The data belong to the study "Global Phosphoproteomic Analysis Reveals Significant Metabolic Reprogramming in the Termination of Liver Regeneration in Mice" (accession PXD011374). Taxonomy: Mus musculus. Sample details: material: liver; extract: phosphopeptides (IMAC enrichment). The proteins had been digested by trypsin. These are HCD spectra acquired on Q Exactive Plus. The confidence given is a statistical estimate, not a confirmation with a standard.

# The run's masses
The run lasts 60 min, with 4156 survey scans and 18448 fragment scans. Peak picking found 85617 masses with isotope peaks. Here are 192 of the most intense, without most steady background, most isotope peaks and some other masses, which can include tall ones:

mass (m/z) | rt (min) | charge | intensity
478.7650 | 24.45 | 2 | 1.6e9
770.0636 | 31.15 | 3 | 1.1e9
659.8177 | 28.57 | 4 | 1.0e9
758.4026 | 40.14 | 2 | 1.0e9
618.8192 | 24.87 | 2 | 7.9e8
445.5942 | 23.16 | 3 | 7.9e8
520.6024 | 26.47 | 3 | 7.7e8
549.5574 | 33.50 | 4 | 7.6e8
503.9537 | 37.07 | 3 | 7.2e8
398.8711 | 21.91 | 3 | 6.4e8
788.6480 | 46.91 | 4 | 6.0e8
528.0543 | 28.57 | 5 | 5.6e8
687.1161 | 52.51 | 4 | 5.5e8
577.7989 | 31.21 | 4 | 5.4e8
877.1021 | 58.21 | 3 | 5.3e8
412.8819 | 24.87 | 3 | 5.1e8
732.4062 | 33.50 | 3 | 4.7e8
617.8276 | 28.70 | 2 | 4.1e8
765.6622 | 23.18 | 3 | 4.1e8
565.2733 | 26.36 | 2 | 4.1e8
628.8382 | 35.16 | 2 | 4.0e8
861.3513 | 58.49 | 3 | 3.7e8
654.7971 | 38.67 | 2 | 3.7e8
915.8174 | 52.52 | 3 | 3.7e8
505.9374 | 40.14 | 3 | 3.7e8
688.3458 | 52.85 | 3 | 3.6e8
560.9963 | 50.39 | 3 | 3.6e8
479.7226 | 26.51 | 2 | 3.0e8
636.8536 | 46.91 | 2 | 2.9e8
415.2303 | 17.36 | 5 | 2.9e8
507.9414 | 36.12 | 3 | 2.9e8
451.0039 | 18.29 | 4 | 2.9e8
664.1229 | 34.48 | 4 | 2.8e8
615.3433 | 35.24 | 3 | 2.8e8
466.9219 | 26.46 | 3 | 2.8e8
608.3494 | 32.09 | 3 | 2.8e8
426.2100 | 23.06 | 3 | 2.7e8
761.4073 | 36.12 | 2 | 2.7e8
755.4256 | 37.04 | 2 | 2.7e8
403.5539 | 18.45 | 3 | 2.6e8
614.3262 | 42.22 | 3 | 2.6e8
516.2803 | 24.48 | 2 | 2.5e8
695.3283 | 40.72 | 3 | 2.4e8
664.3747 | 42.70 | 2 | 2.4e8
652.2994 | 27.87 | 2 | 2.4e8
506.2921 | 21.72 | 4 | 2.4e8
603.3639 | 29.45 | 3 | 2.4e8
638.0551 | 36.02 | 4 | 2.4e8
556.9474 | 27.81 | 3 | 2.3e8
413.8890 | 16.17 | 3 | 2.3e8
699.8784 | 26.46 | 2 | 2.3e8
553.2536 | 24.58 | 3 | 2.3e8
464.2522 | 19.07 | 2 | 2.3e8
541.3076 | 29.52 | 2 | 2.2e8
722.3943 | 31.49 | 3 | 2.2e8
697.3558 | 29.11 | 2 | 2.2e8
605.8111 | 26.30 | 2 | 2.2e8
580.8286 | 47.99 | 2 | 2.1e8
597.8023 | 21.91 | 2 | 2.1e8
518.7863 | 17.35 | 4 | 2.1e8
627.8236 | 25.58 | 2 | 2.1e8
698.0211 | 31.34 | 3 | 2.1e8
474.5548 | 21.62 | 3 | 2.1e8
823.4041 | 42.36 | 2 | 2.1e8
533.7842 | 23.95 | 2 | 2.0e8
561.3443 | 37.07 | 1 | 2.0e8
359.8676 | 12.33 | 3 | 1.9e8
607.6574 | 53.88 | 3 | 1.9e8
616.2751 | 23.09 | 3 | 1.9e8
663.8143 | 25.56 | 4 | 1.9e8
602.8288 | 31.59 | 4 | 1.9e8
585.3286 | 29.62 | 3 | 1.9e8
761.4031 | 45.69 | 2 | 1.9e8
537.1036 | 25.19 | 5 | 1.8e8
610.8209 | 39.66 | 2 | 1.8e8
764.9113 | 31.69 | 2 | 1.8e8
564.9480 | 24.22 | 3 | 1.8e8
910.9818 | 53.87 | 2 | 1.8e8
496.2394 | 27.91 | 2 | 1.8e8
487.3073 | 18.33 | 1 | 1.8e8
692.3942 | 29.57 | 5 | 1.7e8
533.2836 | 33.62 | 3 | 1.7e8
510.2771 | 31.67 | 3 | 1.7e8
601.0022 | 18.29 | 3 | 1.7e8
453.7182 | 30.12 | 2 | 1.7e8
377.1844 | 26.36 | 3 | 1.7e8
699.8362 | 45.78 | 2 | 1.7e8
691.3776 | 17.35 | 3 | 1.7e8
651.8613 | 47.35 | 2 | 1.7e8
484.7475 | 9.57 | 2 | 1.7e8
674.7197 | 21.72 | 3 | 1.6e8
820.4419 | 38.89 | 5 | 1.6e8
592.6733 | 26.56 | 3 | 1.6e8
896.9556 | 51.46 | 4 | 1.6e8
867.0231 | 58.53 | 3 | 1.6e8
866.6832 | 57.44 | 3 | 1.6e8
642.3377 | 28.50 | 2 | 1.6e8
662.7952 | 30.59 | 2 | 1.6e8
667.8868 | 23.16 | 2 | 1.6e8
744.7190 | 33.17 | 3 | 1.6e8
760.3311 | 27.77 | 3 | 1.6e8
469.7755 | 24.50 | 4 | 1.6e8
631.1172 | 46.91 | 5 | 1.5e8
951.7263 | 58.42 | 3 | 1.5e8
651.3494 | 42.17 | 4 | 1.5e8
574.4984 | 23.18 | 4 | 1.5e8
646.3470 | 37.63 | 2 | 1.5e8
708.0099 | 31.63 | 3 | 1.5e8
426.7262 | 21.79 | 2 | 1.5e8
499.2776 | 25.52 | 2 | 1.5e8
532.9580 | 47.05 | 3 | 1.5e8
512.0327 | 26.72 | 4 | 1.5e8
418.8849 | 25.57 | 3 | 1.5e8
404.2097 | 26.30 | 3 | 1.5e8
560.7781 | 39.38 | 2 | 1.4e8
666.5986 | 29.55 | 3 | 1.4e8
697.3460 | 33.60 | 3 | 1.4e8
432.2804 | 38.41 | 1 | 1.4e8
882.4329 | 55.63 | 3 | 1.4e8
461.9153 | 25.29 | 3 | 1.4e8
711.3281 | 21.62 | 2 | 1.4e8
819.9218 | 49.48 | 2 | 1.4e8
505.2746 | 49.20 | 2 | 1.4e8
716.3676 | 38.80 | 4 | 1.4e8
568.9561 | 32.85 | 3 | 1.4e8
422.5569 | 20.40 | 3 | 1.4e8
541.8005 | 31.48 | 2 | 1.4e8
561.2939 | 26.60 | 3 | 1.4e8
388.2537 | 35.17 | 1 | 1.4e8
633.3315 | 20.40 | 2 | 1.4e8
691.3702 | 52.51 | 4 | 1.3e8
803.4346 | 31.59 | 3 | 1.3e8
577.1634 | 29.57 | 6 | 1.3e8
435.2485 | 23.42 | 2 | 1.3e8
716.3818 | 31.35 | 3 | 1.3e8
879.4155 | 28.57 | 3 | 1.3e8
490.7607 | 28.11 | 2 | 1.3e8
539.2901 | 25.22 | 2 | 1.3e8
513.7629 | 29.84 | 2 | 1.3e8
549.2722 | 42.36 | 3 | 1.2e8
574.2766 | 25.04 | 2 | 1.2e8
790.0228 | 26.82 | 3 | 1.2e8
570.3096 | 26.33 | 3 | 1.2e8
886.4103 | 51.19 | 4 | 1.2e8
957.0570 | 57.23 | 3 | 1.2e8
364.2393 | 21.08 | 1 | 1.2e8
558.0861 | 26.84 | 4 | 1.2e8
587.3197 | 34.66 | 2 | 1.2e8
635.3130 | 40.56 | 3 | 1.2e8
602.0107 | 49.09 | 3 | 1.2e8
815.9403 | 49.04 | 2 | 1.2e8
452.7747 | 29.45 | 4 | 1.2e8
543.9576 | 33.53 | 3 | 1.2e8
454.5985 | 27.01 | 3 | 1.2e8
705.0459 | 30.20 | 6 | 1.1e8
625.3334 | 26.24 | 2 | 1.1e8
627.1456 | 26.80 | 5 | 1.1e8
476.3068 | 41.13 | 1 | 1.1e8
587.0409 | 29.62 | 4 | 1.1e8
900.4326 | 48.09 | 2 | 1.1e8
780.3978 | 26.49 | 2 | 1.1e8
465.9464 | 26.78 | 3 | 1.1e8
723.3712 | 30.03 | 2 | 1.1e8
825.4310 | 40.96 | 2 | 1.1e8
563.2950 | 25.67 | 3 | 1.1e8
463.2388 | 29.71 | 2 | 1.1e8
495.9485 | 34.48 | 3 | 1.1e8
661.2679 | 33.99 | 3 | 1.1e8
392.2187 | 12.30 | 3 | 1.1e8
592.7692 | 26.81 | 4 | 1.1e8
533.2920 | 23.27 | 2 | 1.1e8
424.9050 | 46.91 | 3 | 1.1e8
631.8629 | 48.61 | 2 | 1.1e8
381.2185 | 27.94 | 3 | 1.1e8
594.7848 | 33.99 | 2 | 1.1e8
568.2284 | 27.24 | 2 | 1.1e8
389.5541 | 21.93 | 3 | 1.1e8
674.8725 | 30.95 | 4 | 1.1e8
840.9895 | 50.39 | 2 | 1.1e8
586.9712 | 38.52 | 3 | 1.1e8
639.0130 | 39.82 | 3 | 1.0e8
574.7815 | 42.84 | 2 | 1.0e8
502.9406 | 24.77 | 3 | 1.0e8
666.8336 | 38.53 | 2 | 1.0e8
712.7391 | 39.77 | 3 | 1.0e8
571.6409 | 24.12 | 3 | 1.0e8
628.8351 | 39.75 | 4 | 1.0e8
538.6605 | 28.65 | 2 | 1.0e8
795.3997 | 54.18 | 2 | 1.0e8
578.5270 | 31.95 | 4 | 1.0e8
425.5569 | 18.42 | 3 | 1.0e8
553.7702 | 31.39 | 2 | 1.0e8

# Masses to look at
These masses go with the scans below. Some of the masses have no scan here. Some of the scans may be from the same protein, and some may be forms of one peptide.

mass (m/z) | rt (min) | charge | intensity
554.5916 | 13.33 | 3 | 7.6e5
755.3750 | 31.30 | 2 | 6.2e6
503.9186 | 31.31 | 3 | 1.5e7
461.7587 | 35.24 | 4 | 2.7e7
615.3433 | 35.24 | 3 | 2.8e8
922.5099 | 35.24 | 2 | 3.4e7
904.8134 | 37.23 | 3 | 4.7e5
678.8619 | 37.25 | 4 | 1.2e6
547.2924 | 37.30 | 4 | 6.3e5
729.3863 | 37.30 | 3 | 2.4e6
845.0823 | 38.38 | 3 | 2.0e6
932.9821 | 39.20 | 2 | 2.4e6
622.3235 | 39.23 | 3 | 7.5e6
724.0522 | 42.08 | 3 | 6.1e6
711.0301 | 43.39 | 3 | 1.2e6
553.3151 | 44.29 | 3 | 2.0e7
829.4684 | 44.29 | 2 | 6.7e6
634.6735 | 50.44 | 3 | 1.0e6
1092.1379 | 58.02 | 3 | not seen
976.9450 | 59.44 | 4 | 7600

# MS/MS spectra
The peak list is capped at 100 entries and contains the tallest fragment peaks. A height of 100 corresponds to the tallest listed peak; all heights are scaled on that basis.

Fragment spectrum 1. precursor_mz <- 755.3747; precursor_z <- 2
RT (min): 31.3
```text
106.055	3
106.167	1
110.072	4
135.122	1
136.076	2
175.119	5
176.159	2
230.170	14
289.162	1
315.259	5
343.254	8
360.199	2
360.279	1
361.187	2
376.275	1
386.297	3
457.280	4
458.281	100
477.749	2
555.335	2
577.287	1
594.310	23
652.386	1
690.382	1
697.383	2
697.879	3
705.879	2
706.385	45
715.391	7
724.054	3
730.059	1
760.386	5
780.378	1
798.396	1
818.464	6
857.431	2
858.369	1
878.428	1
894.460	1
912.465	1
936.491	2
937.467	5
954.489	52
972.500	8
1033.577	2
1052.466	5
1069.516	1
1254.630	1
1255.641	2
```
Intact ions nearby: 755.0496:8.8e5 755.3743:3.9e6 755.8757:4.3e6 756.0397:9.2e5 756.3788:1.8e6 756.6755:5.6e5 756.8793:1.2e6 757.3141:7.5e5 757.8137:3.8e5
Peak identities: 175.119: y1 | 289.162: y2 | 360.199: y3 | 594.310: y5 | 858.369: y7 | 1052.466: y9 | 343.254: b1 | 458.281: b2 | 555.335: b3 | 652.386: b4 | 577.287: y5-NH3 | 760.386: y7-H3PO4 | 857.431: y8-H3PO4 | 954.489: y9-H3PO4 | 477.749: y9-H3PO4^2 | 1069.516: y10-H3PO4 | 818.464: b6-H3PO4 | 315.259: a1 | 706.385: prec-H3PO4^2 | 110.072: H immonium | 230.170: intact tag
Candidates:
  (+229.16)-LDPPPS(+79.97)PHANR: 0.99
Protein: Arf-GAP with GTPase, ANK repeat and PH domain-containing protein 1 (Agap1, Q8BXK8)

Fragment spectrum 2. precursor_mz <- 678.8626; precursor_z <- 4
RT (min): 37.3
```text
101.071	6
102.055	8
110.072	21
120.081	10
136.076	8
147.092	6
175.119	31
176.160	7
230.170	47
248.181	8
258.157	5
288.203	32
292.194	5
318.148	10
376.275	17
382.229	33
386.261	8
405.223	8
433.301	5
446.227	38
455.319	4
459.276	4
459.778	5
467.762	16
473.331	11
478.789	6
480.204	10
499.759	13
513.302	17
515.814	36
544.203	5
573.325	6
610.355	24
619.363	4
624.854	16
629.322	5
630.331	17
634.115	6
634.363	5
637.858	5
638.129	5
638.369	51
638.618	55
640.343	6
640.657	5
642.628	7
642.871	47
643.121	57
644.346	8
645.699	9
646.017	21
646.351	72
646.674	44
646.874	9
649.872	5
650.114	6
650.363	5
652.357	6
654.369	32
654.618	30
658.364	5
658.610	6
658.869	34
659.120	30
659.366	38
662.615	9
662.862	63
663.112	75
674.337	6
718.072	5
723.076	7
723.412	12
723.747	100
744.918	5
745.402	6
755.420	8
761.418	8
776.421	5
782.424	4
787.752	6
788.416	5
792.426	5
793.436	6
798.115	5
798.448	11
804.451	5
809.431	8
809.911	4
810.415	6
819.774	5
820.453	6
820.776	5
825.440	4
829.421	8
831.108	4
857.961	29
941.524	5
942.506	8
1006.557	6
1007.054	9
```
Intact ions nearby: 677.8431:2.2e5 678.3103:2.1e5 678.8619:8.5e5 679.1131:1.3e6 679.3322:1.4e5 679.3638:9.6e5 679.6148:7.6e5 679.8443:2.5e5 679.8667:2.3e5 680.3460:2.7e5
Peak identities: 175.119: y1 | 288.203: y2 | 515.814: y6^2 | 573.325: y7^2 | 744.918: y10^2 | 809.431: y11^2 | 857.961: y12^2 | 723.747: y14^3 | 544.203: b2 | 499.759: b4^2 | 446.227: b2-H3PO4 | 480.204: b2-CH4SO | 654.369: prec-H3PO4^4 | 662.862: prec-CH4SO^4 | 101.071: Q immonium | 102.055: E immonium | 230.170: intact tag | 654.618: prec-H3PO4^4 M+1 | 663.112: prec-CH4SO^4 M+1
Candidates:
  (+229.16)-M(+15.99)S(+79.97)PK(+229.16)PELTEDQK(+229.16)QEIR: 0.99
Protein: Centrin-2 (Cetn2, Q9R1K9)

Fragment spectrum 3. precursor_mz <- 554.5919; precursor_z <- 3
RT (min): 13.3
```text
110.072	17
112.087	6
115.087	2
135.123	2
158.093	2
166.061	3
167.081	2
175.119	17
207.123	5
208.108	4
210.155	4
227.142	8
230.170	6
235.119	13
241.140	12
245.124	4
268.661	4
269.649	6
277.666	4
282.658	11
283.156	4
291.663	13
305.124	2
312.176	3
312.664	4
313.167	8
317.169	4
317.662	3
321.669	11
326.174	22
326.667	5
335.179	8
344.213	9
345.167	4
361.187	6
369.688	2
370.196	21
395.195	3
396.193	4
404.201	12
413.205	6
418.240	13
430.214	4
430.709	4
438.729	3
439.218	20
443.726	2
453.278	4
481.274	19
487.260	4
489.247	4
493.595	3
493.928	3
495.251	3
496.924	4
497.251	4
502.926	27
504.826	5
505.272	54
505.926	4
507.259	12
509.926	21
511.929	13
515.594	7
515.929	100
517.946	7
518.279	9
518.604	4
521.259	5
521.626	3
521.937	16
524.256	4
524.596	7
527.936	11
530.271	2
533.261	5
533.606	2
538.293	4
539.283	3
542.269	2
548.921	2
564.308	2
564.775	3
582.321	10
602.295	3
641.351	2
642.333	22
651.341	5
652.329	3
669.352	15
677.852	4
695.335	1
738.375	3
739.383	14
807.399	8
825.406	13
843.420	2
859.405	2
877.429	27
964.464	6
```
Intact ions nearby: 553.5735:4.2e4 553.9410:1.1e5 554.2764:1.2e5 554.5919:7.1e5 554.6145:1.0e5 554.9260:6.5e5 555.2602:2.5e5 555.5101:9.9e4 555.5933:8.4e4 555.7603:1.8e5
Peak identities: 175.119: y1 | 418.240: y4 | 505.272: y5 | 642.333: y6 | 321.669: y6^2 | 739.383: y7 | 370.196: y7^2 | 344.213: b1 | 481.274: b2 | 241.140: b2^2 | 582.321: b3 | 291.663: b3^2 | 669.352: b4 | 335.179: b4^2 | 158.093: y1-NH3 | 245.124: y2-NH3 | 487.260: y5-H2O | 312.664: y6-H2O^2 | 361.187: y7-H2O^2 | 564.308: b3-H2O | 282.658: b3-H2O^2 | 651.341: b4-H2O | 652.329: b4-NH3 | 326.174: b4-H2O^2 | 326.667: b4-NH3^2 | 738.375: b5-H2O | 369.688: b5-H2O^2 | 825.406: b6-H3PO4 | 413.205: b6-H3PO4^2 | 602.295: b10-H3PO4^2 | 695.335: b12-H3PO4^2 | 453.278: a2 | 521.937: prec-H3PO4^3 | 548.921: prec-NH3^3 | 207.123: internal PH-CO | 235.119: internal PH | 110.072: H immonium | 112.087: R-NH3 immonium | 230.170: intact tag
Candidates:
  (+229.16)-NHTSSS(+79.97)PHSGVSR: 0.75
  (+229.16)-NHTSS(+79.97)SPHSGVSR: 0.20
  (+229.16)-NHTS(+79.97)SSPHSGVSR: 0.05
Too few site-determining ions to place the modification firmly.
Protein: Mitogen-activated protein kinase kinase kinase 3 (Map3k3, Q61084)

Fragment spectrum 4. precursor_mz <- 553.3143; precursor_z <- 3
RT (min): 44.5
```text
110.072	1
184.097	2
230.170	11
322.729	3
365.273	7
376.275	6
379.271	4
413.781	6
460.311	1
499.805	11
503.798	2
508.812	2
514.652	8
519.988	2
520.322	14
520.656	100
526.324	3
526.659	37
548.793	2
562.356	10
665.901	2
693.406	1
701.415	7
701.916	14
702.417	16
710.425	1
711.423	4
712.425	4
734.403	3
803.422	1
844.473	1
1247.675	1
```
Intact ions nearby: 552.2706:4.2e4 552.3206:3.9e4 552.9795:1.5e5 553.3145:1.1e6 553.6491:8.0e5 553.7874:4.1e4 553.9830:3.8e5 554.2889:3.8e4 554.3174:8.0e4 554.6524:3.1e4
Peak identities: 376.275: y1 | 562.356: y2 | 734.403: y4 | 322.729: b2^2 | 379.271: b3^2 | 548.793: b6^2 | 803.422: y5-H3PO4 | 413.781: b4-H3PO4^2 | 499.805: b6-H3PO4^2 | 520.656: prec-H3PO4^3 | 230.170: intact tag
Candidates:
  (+229.16)-K(+229.16)GIS(+79.97)GDWK(+229.16): 0.99
Protein: Sulfotransferase 2B1 (Sult2b1, O35400) (or a close relative)

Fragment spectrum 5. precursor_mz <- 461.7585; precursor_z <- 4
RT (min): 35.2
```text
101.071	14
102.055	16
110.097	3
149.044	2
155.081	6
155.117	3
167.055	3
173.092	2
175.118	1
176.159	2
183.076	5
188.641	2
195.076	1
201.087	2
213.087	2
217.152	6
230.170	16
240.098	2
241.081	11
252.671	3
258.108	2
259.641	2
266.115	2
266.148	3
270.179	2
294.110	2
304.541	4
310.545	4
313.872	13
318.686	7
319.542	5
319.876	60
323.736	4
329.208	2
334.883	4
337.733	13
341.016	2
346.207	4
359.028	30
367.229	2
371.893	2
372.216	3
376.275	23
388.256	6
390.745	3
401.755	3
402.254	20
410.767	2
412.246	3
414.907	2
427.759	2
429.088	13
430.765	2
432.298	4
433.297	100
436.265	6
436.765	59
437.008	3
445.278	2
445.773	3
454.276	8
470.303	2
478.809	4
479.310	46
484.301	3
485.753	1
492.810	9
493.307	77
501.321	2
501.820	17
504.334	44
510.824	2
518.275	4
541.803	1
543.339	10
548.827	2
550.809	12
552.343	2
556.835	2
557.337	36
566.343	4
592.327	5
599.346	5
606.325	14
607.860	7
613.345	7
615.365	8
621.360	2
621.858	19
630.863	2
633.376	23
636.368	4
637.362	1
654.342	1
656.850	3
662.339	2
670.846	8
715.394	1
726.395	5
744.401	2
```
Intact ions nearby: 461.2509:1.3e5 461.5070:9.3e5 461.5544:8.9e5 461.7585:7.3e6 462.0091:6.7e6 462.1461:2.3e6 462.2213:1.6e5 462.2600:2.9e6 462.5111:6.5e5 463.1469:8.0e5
Peak identities: 376.275: y1 | 188.641: y1^2 | 433.297: y2 | 217.152: y2^2 | 504.334: y3 | 252.671: y3^2 | 633.376: y4 | 337.733: b2^2 | 402.254: b3^2 | 485.753: b4^2 | 606.325: b6^2 | 670.846: b7^2 | 615.365: y4-H2O | 744.401: y5-NH3 | 372.216: y5-H2O^2 | 436.765: b4-H3PO4^2 | 493.307: b5-H3PO4^2 | 557.337: b6-H3PO4^2 | 621.858: b7-H3PO4^2 | 662.339: b7-NH3^2 | 173.092: internal EA-CO | 183.076: internal EA-H2O | 201.087: internal EA | 240.098: internal QE-H2O | 258.108: internal QE | 101.071: Q immonium | 102.055: E immonium | 230.170: intact tag
Candidates:
  (+229.16)-SK(+229.16)ES(+79.97)LQEAGK(+229.16): 0.98
Protein: Monocarboxylate transporter 1 (Slc16a1, P53986)

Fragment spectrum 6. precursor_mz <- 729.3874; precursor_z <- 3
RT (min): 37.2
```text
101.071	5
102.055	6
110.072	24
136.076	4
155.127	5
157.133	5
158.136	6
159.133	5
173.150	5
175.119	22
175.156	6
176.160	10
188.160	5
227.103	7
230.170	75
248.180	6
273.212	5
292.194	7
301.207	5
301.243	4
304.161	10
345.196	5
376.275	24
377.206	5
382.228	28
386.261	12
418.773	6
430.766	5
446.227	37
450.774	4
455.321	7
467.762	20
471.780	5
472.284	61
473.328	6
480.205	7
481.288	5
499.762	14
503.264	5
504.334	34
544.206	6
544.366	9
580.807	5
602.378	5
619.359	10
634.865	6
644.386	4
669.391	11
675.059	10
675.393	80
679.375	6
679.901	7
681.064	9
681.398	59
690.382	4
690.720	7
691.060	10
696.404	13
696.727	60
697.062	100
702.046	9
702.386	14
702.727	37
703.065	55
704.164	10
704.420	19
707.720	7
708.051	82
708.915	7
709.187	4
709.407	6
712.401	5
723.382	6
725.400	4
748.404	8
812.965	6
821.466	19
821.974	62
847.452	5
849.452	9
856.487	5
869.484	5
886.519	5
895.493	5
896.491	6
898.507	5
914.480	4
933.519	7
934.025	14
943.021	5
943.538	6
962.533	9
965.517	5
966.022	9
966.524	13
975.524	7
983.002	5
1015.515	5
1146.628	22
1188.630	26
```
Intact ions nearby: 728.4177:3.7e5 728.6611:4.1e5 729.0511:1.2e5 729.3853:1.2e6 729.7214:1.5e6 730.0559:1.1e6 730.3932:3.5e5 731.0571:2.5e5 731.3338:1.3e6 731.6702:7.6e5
Peak identities: 376.275: y1 | 504.334: y2 | 619.359: y3 | 748.404: y4 | 849.452: y5 | 962.533: y6 | 1188.630: y8 | 821.974: y10^2 | 377.206: b1 | 544.206: b2 | 499.762: b4^2 | 812.965: y10-H2O^2 | 856.487: y11-H3PO4^2 | 446.227: b2-H3PO4 | 480.205: b2-CH4SO | 450.774: b4-H3PO4^2 | 696.727: prec-H3PO4^3 | 708.051: prec-CH4SO^3 | 723.382: prec-H2O^3 | 101.071: Q immonium | 102.055: E immonium | 230.170: intact tag | 697.062: prec-H3PO4^3 M+1
Candidates:
  (+229.16)-M(+15.99)S(+79.97)PK(+229.16)PELTEDQK(+229.16): 0.99
Protein: Centrin-2 (Cetn2, Q9R1K9)

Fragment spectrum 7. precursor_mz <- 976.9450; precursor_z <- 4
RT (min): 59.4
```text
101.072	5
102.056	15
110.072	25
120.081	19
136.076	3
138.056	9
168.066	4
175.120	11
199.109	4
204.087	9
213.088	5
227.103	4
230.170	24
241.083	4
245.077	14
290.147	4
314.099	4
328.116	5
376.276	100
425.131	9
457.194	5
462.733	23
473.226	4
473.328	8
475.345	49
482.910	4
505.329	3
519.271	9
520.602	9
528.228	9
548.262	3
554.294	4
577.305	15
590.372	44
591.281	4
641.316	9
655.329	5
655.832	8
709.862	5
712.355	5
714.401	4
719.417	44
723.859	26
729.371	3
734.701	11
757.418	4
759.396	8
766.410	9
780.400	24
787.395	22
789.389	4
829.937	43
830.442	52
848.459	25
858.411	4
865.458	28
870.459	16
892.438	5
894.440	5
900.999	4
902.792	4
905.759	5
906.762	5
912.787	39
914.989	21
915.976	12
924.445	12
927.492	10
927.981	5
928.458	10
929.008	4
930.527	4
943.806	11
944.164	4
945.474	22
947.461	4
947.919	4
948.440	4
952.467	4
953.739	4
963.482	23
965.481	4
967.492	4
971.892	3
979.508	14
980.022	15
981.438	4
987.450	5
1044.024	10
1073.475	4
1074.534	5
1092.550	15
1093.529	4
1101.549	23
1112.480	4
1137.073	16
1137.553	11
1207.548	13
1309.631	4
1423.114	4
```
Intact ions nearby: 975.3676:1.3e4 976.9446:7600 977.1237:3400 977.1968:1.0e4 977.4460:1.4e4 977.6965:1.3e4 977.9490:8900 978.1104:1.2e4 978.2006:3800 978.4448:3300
Peak identities: 376.276: y1 | 475.345: y2 | 590.372: y3 | 719.417: y4 | 848.459: y5 | 963.482: y6 | 1207.548: y8 | 591.281: b4 | 787.395: b6 | 924.445: b7 | 462.733: b7^2 | 519.271: b8^2 | 1309.631: b11 | 655.329: b11^2 | 723.859: b12^2 | 482.910: b12^3 | 780.400: b13^2 | 520.602: b13^3 | 829.937: b14^2 | 865.458: b15^2 | 577.305: b15^3 | 914.989: b16^2 | 979.508: b17^2 | 1044.024: b18^2 | 1101.549: b19^2 | 734.701: b19^3 | 1137.073: b20^2 | 981.438: b25^3 | 830.442: y5-H2O | 945.474: y6-H2O | 1074.534: y7-H2O | 1092.550: b19-H2O^2 | 245.077: internal ED | 101.072: Q immonium | 102.056: E immonium | 110.072: H immonium | 230.170: intact tag
Candidates:
  (+229.16)-C(+57.02)GSGPVHISGQHLVAVEEDAES(+79.97)EDEDEEDVK(+229.16): 0.99
Protein: Nucleophosmin (Npm1, Q61937)

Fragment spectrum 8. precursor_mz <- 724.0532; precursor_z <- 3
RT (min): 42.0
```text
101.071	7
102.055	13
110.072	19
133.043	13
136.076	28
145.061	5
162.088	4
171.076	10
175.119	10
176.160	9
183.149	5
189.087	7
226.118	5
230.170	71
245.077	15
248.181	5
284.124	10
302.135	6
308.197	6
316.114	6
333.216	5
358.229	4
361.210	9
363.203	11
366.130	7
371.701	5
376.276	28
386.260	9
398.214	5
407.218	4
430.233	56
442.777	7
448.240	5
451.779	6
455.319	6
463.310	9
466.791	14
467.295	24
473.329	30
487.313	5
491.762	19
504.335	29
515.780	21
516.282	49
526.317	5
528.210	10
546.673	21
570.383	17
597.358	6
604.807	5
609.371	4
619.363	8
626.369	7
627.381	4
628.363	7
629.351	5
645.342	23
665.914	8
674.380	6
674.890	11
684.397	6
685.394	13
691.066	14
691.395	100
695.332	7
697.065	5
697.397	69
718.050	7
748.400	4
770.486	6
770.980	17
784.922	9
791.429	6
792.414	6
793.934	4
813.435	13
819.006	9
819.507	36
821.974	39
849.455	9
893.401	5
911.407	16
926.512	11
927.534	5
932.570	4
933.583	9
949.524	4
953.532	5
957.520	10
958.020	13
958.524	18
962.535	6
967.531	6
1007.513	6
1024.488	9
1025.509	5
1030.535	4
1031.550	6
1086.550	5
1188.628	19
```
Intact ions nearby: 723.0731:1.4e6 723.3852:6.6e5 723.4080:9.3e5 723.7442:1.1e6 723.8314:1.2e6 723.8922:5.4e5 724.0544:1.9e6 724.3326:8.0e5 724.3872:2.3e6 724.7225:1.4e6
Compared with scan 6, the neutral mass is about 16.00 Da lighter. Recurring here: that scan's y1, y2, y3, y4, y5, y6, y8 and y10^2. Moved by the same mass, divided by the ion's charge: scan 6's b1 to 361.210, b2 to 528.210, b4^2 to 491.762.
Peak identities: 376.276: y1 | 504.335: y2 | 619.363: y3 | 748.400: y4 | 849.455: y5 | 962.535: y6 | 1188.628: y8 | 821.974: y10^2 | 361.210: b1 | 528.210: b2 | 491.762: b4^2 | 604.807: b6^2 | 487.313: y2-NH3 | 430.233: b2-H3PO4 | 442.777: b4-H3PO4^2 | 784.922: b10-H3PO4^2 | 333.216: a1 | 691.395: prec-H3PO4^3 | 718.050: prec-H2O^3 | 101.071: Q immonium | 102.055: E immonium | 230.170: intact tag
Candidates:
  (+229.16)-MS(+79.97)PK(+229.16)PELTEDQK(+229.16): 0.99
Protein: Centrin-2 (Cetn2, Q9R1K9)

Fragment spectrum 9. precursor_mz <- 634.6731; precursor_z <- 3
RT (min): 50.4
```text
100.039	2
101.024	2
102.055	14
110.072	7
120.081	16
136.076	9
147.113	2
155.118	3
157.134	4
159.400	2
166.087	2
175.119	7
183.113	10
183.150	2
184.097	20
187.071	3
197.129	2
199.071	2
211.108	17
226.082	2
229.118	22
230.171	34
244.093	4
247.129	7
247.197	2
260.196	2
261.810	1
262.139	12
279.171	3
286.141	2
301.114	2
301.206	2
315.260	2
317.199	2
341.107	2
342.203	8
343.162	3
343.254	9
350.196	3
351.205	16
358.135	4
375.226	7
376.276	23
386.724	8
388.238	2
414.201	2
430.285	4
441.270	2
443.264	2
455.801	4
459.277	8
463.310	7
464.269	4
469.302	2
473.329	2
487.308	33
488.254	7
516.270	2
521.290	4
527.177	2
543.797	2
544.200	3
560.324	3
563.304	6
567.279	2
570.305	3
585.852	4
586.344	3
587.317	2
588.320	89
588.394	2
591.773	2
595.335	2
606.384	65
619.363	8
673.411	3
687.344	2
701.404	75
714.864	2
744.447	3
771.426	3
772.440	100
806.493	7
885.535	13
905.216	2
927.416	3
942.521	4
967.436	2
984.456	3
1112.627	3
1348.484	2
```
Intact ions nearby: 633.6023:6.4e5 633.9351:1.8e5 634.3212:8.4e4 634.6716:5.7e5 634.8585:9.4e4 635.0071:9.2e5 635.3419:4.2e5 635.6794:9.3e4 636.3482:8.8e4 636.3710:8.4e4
Peak identities: 376.276: y1 | 459.277: b2 | 701.404: b4 | 772.440: b5 | 487.308: y2-H2O | 441.270: b2-H2O | 673.411: a4 | 744.447: a5 | 102.055: E immonium | 110.072: H immonium | 230.171: intact tag
Candidates:
  (+229.16)-QTLEAIEDMHEK(+229.16): 0.75
  (+229.16)-QTELAIEDMHEK(+229.16): 0.15
The order of two neighbouring residues is in doubt.
Protein: EG546282 protein (Gm5935, Q497S0), if the peptide is right

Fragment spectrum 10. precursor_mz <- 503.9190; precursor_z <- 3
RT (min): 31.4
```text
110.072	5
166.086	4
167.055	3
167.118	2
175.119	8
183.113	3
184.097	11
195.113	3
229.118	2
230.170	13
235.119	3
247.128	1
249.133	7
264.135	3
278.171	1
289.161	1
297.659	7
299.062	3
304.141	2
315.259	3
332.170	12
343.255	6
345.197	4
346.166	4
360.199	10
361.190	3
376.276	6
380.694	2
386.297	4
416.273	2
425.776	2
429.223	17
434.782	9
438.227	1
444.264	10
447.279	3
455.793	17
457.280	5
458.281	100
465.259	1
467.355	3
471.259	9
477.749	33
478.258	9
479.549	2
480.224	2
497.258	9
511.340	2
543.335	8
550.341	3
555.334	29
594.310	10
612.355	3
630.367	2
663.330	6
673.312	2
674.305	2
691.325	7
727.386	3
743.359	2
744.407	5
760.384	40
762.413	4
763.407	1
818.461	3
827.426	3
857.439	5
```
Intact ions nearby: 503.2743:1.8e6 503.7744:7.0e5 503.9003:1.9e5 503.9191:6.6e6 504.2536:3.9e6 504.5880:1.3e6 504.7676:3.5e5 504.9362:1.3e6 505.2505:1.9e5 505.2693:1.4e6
Same neutral mass as scan 1, in a different charge state and at about the same time. Shared peaks include scan 1's b1, b2, b3, y1, y2, y3 and y5.
Peak identities: 175.119: y1 | 289.161: y2 | 360.199: y3 | 497.258: y4 | 249.133: y4^2 | 594.310: y5 | 297.659: y5^2 | 343.255: b1 | 458.281: b2 | 555.334: b3 | 663.330: y6-H3PO4 | 332.170: y6-H3PO4^2 | 760.384: y7-H3PO4 | 380.694: y7-H3PO4^2 | 857.439: y8-H3PO4 | 429.223: y8-H3PO4^2 | 477.749: y9-H3PO4^2 | 818.461: b6-H3PO4 | 315.259: a1 | 471.259: prec-H3PO4^3 | 167.118: internal PP-CO | 195.113: internal PP | 235.119: internal PH | 110.072: H immonium | 230.170: intact tag
Candidates:
  (+229.16)-LDPPPS(+79.97)PHANR: 0.99
Protein: Arf-GAP with GTPase, ANK repeat and PH domain-containing protein 1 (Agap1, Q8BXK8)

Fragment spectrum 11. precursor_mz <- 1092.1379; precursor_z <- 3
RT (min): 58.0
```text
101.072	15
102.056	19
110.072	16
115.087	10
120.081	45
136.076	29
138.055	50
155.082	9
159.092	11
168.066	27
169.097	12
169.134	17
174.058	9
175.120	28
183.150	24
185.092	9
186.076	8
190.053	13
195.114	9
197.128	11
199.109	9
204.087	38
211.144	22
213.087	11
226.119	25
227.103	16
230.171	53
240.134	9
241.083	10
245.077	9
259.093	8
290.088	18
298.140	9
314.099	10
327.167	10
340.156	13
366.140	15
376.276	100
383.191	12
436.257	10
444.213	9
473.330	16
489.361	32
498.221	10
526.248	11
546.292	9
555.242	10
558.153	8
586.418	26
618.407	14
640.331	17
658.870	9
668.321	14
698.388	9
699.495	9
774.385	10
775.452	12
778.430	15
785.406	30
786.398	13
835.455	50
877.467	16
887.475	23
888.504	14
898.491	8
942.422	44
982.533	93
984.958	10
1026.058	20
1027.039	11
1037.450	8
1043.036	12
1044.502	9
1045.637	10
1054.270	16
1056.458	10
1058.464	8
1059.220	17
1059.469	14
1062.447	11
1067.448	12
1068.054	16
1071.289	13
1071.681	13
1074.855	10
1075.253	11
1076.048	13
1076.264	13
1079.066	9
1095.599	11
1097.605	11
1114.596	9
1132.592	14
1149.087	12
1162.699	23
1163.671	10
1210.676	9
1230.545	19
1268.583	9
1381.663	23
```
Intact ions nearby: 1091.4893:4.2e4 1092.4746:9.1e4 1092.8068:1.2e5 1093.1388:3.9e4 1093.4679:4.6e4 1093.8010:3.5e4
Peak identities: 376.276: y1 | 489.361: y2 | 618.407: y3 | 778.430: y4 | 835.455: y5 | 982.533: y6 | 1095.599: y7 | 877.467: y12^2 | 1026.058: y15^2 | 1149.087: y17^2 | 174.058: b1 | 1075.253: b8-H2O | 1059.469: prec-H3PO4^3 | 101.072: Q immonium | 102.056: E immonium | 120.081: F immonium | 136.076: Y immonium | 230.171: intact tag | 1076.264: b8-H2O M+1
Candidates:
  (+42.01)-MEDS(+79.97)M(+15.99)DMDMSPLRPQNYLFGC(+57.02)ELK(+229.16): 0.35
  (+42.01)-M(+15.99)EDS(+79.97)MDMDMSPLRPQNYLFGC(+57.02)ELK(+229.16): 0.25
  (+42.01)-MEDS(+79.97)MDM(+15.99)DMSPLRPQNYLFGC(+57.02)ELK(+229.16): 0.25
Too few site-determining ions to place the modification firmly.
Protein: Nucleophosmin (Npm1, Q61937)

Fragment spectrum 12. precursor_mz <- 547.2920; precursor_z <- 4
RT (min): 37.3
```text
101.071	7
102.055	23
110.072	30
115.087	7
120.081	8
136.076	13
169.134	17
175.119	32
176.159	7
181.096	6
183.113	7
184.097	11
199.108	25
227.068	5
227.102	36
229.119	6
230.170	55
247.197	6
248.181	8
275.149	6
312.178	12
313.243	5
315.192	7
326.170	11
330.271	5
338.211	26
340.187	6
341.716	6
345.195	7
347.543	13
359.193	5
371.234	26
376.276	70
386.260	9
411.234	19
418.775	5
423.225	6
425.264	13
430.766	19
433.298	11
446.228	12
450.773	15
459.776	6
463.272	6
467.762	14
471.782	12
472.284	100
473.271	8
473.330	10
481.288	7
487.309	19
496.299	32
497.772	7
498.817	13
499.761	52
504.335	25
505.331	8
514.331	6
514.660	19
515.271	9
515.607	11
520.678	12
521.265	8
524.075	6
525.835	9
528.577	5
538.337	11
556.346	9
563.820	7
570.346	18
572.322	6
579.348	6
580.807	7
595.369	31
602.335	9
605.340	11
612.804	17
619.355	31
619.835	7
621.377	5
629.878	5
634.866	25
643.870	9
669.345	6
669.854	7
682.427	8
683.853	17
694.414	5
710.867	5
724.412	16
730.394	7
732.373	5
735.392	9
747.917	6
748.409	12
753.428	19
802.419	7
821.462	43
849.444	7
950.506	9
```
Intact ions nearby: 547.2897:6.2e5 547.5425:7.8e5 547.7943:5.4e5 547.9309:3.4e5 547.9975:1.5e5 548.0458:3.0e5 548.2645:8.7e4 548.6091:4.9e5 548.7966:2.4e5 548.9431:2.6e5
Same neutral mass as scan 6, in a different charge state and at about the same time. Shared peaks include scan 6's b4^2, y1, y2, y3, y4 and y5.
Peak identities: 376.276: y1 | 504.335: y2 | 619.355: y3 | 748.409: y4 | 849.444: y5 | 499.761: b4^2 | 612.804: b6^2 | 669.345: b7^2 | 487.309: y2-NH3 | 602.335: y3-NH3 | 730.394: y4-H2O | 446.228: b2-H3PO4 | 450.773: b4-H3PO4^2 | 563.820: b6-H3PO4^2 | 710.867: b8-H2O^2 | 340.187: internal PEL | 101.071: Q immonium | 102.055: E immonium | 230.170: intact tag
Candidates:
  (+229.16)-M(+15.99)S(+79.97)PK(+229.16)PELTEDQK(+229.16): 0.99
Protein: Centrin-2 (Cetn2, Q9R1K9)

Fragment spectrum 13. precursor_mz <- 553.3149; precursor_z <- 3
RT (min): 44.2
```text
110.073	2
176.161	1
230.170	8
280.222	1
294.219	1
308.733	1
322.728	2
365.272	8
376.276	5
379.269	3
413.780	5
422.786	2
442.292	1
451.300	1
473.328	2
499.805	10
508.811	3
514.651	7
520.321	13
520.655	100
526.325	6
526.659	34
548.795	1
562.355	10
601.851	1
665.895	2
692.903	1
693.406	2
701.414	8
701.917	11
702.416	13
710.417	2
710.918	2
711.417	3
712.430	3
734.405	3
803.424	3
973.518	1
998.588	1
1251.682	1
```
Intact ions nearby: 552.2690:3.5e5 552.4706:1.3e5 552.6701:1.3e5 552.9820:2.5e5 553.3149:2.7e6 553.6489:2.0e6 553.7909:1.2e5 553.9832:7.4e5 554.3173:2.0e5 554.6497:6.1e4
Same precursor as scan 4 and at about the same time. Shared peaks include that scan's b2^2, b3^2, b6^2, y1, y2 and y4.
Peak identities: 376.276: y1 | 562.355: y2 | 734.405: y4 | 294.219: b1^2 | 322.728: b2^2 | 379.269: b3^2 | 548.795: b6^2 | 803.424: y5-H3PO4 | 973.518: y7-H3PO4 | 413.780: b4-H3PO4^2 | 442.292: b5-H3PO4^2 | 998.588: b6-H3PO4 | 499.805: b6-H3PO4^2 | 520.655: prec-H3PO4^3 | 230.170: intact tag
Candidates:
  (+229.16)-K(+229.16)GIS(+79.97)GDWK(+229.16): 0.99
Protein: Sulfotransferase 2B1 (Sult2b1, O35400) (or a close relative)

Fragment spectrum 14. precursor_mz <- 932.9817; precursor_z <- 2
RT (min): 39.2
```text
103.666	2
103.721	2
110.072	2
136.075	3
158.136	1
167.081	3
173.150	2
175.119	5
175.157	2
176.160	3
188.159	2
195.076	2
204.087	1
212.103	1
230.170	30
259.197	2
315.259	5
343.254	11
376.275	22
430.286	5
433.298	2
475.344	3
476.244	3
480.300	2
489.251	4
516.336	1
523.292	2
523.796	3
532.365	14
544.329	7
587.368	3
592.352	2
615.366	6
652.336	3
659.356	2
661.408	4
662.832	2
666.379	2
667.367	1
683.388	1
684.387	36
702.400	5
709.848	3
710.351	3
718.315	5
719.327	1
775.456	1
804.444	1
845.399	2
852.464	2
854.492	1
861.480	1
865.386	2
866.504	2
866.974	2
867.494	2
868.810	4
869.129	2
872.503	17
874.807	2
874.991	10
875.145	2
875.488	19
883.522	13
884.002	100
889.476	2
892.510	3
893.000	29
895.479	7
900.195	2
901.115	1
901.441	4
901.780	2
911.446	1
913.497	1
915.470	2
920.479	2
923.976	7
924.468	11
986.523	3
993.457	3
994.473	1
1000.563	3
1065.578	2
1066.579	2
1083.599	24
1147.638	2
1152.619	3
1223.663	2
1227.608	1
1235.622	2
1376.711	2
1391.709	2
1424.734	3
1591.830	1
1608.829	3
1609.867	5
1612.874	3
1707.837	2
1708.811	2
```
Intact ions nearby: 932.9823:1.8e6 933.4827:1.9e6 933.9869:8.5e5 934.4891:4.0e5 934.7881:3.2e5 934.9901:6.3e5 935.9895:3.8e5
Peak identities: 376.275: y1 | 475.344: y2 | 532.365: y3 | 661.408: y4 | 775.456: y5 | 872.503: y6 | 1083.599: y8 | 343.254: b1 | 430.286: b2 | 544.329: b3 | 615.366: b4 | 993.457: b7 | 854.492: y6-H2O | 1065.578: y8-H2O | 1066.579: y8-NH3 | 1152.619: y9-H3PO4 | 1223.663: y10-H3PO4 | 1424.734: y12-H3PO4 | 684.387: b5-H3PO4 | 895.479: b7-H3PO4 | 1235.622: b10-H3PO4 | 1391.709: b12-H3PO4 | 315.259: a1 | 516.336: a3 | 587.368: a4 | 923.976: prec-H2O^2 | 924.468: prec-NH3^2 | 212.103: internal PN | 230.170: intact tag
Candidates:
  (+229.16)-LSNAS(+79.97)PNPNEGVK(+229.16): 0.99
Protein: RNA polymerase II elongation factor ELL2 (Ell2, Q3UKU1)

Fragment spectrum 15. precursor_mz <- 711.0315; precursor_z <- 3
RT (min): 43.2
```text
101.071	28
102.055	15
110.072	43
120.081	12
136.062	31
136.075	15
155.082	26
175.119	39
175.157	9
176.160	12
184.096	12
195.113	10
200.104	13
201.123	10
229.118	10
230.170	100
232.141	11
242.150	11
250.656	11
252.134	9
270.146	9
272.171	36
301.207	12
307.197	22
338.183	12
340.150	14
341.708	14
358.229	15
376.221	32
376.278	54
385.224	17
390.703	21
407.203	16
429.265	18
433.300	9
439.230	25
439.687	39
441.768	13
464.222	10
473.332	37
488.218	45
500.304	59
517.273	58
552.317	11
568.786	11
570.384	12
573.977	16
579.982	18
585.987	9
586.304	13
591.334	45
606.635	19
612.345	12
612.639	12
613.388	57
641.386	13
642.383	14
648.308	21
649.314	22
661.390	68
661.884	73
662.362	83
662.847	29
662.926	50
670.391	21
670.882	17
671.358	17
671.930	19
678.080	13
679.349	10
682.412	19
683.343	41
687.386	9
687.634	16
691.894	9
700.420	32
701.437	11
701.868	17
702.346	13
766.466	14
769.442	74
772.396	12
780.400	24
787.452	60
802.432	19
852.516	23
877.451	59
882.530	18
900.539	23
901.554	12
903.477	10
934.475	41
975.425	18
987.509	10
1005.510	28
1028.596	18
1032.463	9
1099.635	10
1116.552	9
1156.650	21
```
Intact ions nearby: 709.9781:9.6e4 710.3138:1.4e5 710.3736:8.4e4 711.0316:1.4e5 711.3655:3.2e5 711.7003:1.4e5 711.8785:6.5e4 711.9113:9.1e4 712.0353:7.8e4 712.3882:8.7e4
Peak identities: 175.119: y1 | 232.141: y2 | 517.273: y5 | 975.425: y9 | 488.218: y9^2 | 358.229: b1 | 429.265: b2 | 500.304: b3 | 613.388: b4 | 700.420: b5 | 787.452: b6 | 900.539: b7 | 1028.596: b8 | 1099.635: b9 | 1156.650: b10 | 683.343: y7-H3PO4 | 780.400: y8-H3PO4 | 390.703: y8-H3PO4^2 | 877.451: y9-H3PO4 | 439.230: y9-H3PO4^2 | 934.475: y10-H3PO4 | 1005.510: y11-H3PO4 | 682.412: b5-H2O | 769.442: b6-H2O | 882.530: b7-H2O | 252.134: internal GPP | 101.071: Q immonium | 230.170: intact tag
Candidates:
  (+229.16)-QAALSSLQAGPPPS(+79.97)PSTGR: 0.98
Protein: Exocyst complex component 3-like protein (Exoc3l1, Q8BI71)

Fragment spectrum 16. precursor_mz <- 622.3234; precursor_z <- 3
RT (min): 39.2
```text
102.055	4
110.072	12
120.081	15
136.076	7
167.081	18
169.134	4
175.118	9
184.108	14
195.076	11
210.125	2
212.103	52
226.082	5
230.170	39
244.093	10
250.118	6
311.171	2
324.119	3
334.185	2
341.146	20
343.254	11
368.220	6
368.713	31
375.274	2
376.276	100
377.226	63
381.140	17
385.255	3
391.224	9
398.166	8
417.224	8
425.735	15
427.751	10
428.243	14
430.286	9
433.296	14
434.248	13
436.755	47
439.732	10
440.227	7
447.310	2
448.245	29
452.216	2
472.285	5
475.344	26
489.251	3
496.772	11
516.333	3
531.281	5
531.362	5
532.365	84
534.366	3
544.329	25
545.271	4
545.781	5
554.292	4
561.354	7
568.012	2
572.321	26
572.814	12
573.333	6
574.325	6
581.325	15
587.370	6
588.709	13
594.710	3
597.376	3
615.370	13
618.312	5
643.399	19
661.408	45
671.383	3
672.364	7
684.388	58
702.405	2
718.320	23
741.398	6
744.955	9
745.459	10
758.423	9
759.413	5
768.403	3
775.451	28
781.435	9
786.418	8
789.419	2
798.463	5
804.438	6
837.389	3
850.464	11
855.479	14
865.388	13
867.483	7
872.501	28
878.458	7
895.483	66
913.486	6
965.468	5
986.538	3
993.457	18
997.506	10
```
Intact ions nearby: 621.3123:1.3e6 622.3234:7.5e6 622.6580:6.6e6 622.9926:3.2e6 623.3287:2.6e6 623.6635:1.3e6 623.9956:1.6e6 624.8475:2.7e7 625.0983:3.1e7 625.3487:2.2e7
The same neutral mass as scan 14, in a different charge state and at about the same time. Recurring here: scan 14's b4, b7, y1, y2, y3, y4, y5 and y6.
Peak identities: 376.276: y1 | 475.344: y2 | 532.365: y3 | 661.408: y4 | 775.451: y5 | 872.501: y6 | 436.755: y6^2 | 986.538: y7 | 343.254: b1 | 430.286: b2 | 544.329: b3 | 615.370: b4 | 993.457: b7 | 643.399: y4-H2O | 758.423: y5-NH3 | 855.479: y6-NH3 | 427.751: y6-H2O^2 | 428.243: y6-NH3^2 | 684.388: b5-H3PO4 | 781.435: b6-H3PO4 | 895.483: b7-H3PO4 | 516.333: a3 | 587.370: a4 | 965.468: a7 | 184.108: internal PN-CO | 212.103: internal PN | 226.082: internal NE-H2O | 244.093: internal NE | 341.146: internal PNE | 398.166: internal PNEG | 102.055: E immonium | 230.170: intact tag
Candidates:
  (+229.16)-LSNAS(+79.97)PNPNEGVK(+229.16): 0.99
Protein: RNA polymerase II elongation factor ELL2 (Ell2, Q3UKU1)

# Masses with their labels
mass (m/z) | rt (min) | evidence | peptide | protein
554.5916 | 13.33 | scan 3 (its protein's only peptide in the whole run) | (+229.16)-NHTSSS(+79.97)PHSGVSR (site uncertain) | Map3k3 (rests on one peptide)
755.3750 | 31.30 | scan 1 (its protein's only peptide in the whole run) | (+229.16)-LDPPPS(+79.97)PHANR | Agap1 (rests on one peptide)
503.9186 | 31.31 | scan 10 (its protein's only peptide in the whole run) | (+229.16)-LDPPPS(+79.97)PHANR | Agap1 (rests on one peptide)
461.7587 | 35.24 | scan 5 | (+229.16)-SK(+229.16)ES(+79.97)LQEAGK(+229.16) | Slc16a1
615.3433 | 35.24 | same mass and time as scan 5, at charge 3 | (+229.16)-SK(+229.16)ES(+79.97)LQEAGK(+229.16) | Slc16a1
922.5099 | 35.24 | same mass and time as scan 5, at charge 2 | (+229.16)-SK(+229.16)ES(+79.97)LQEAGK(+229.16) | Slc16a1
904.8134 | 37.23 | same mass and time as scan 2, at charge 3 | (+229.16)-M(+15.99)S(+79.97)PK(+229.16)PELTEDQK(+229.16)QEIR | Cetn2
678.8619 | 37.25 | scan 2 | (+229.16)-M(+15.99)S(+79.97)PK(+229.16)PELTEDQK(+229.16)QEIR | Cetn2
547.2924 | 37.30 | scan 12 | (+229.16)-M(+15.99)S(+79.97)PK(+229.16)PELTEDQK(+229.16) | Cetn2
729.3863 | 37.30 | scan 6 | (+229.16)-M(+15.99)S(+79.97)PK(+229.16)PELTEDQK(+229.16) | Cetn2
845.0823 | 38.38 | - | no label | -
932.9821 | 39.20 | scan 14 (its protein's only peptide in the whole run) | (+229.16)-LSNAS(+79.97)PNPNEGVK(+229.16) | Ell2 (rests on one peptide)
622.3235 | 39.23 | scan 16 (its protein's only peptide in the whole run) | (+229.16)-LSNAS(+79.97)PNPNEGVK(+229.16) | Ell2 (rests on one peptide)
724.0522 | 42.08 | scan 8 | (+229.16)-MS(+79.97)PK(+229.16)PELTEDQK(+229.16) | Cetn2
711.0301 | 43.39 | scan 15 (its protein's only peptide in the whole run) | (+229.16)-QAALSSLQAGPPPS(+79.97)PSTGR | Exoc3l1 (rests on one peptide)
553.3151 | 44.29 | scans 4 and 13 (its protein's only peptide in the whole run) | (+229.16)-K(+229.16)GIS(+79.97)GDWK(+229.16) | Sult2b1 (or a close relative) (rests on one peptide)
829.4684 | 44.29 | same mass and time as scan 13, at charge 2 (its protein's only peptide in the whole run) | (+229.16)-K(+229.16)GIS(+79.97)GDWK(+229.16) | Sult2b1 (or a close relative) (rests on one peptide)
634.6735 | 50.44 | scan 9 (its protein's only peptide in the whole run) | (+229.16)-QTLEAIEDMHEK(+229.16) (uncertain) | EG546282 protein (Q497S0), if the peptide is right (rests on one peptide)
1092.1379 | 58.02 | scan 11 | (+42.01)-MEDS(+79.97)M(+15.99)DMDMSPLRPQNYLFGC(+57.02)ELK(+229.16) (site uncertain) | Npm1
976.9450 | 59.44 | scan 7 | (+229.16)-C(+57.02)GSGPVHISGQHLVAVEEDAES(+79.97)EDEDEEDVK(+229.16) | Npm1

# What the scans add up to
- Scans 2, 6, 8 and 12: 2 peptides of Centrin-2 (Cetn2, Q9R1K9). These scans cover residues 19-34 of its 172 residues.
- Scans 7 and 11: 2 peptides of Nucleophosmin (Npm1, Q61937). These scans cover residues 1-24 and 104-134 of its 292 residues.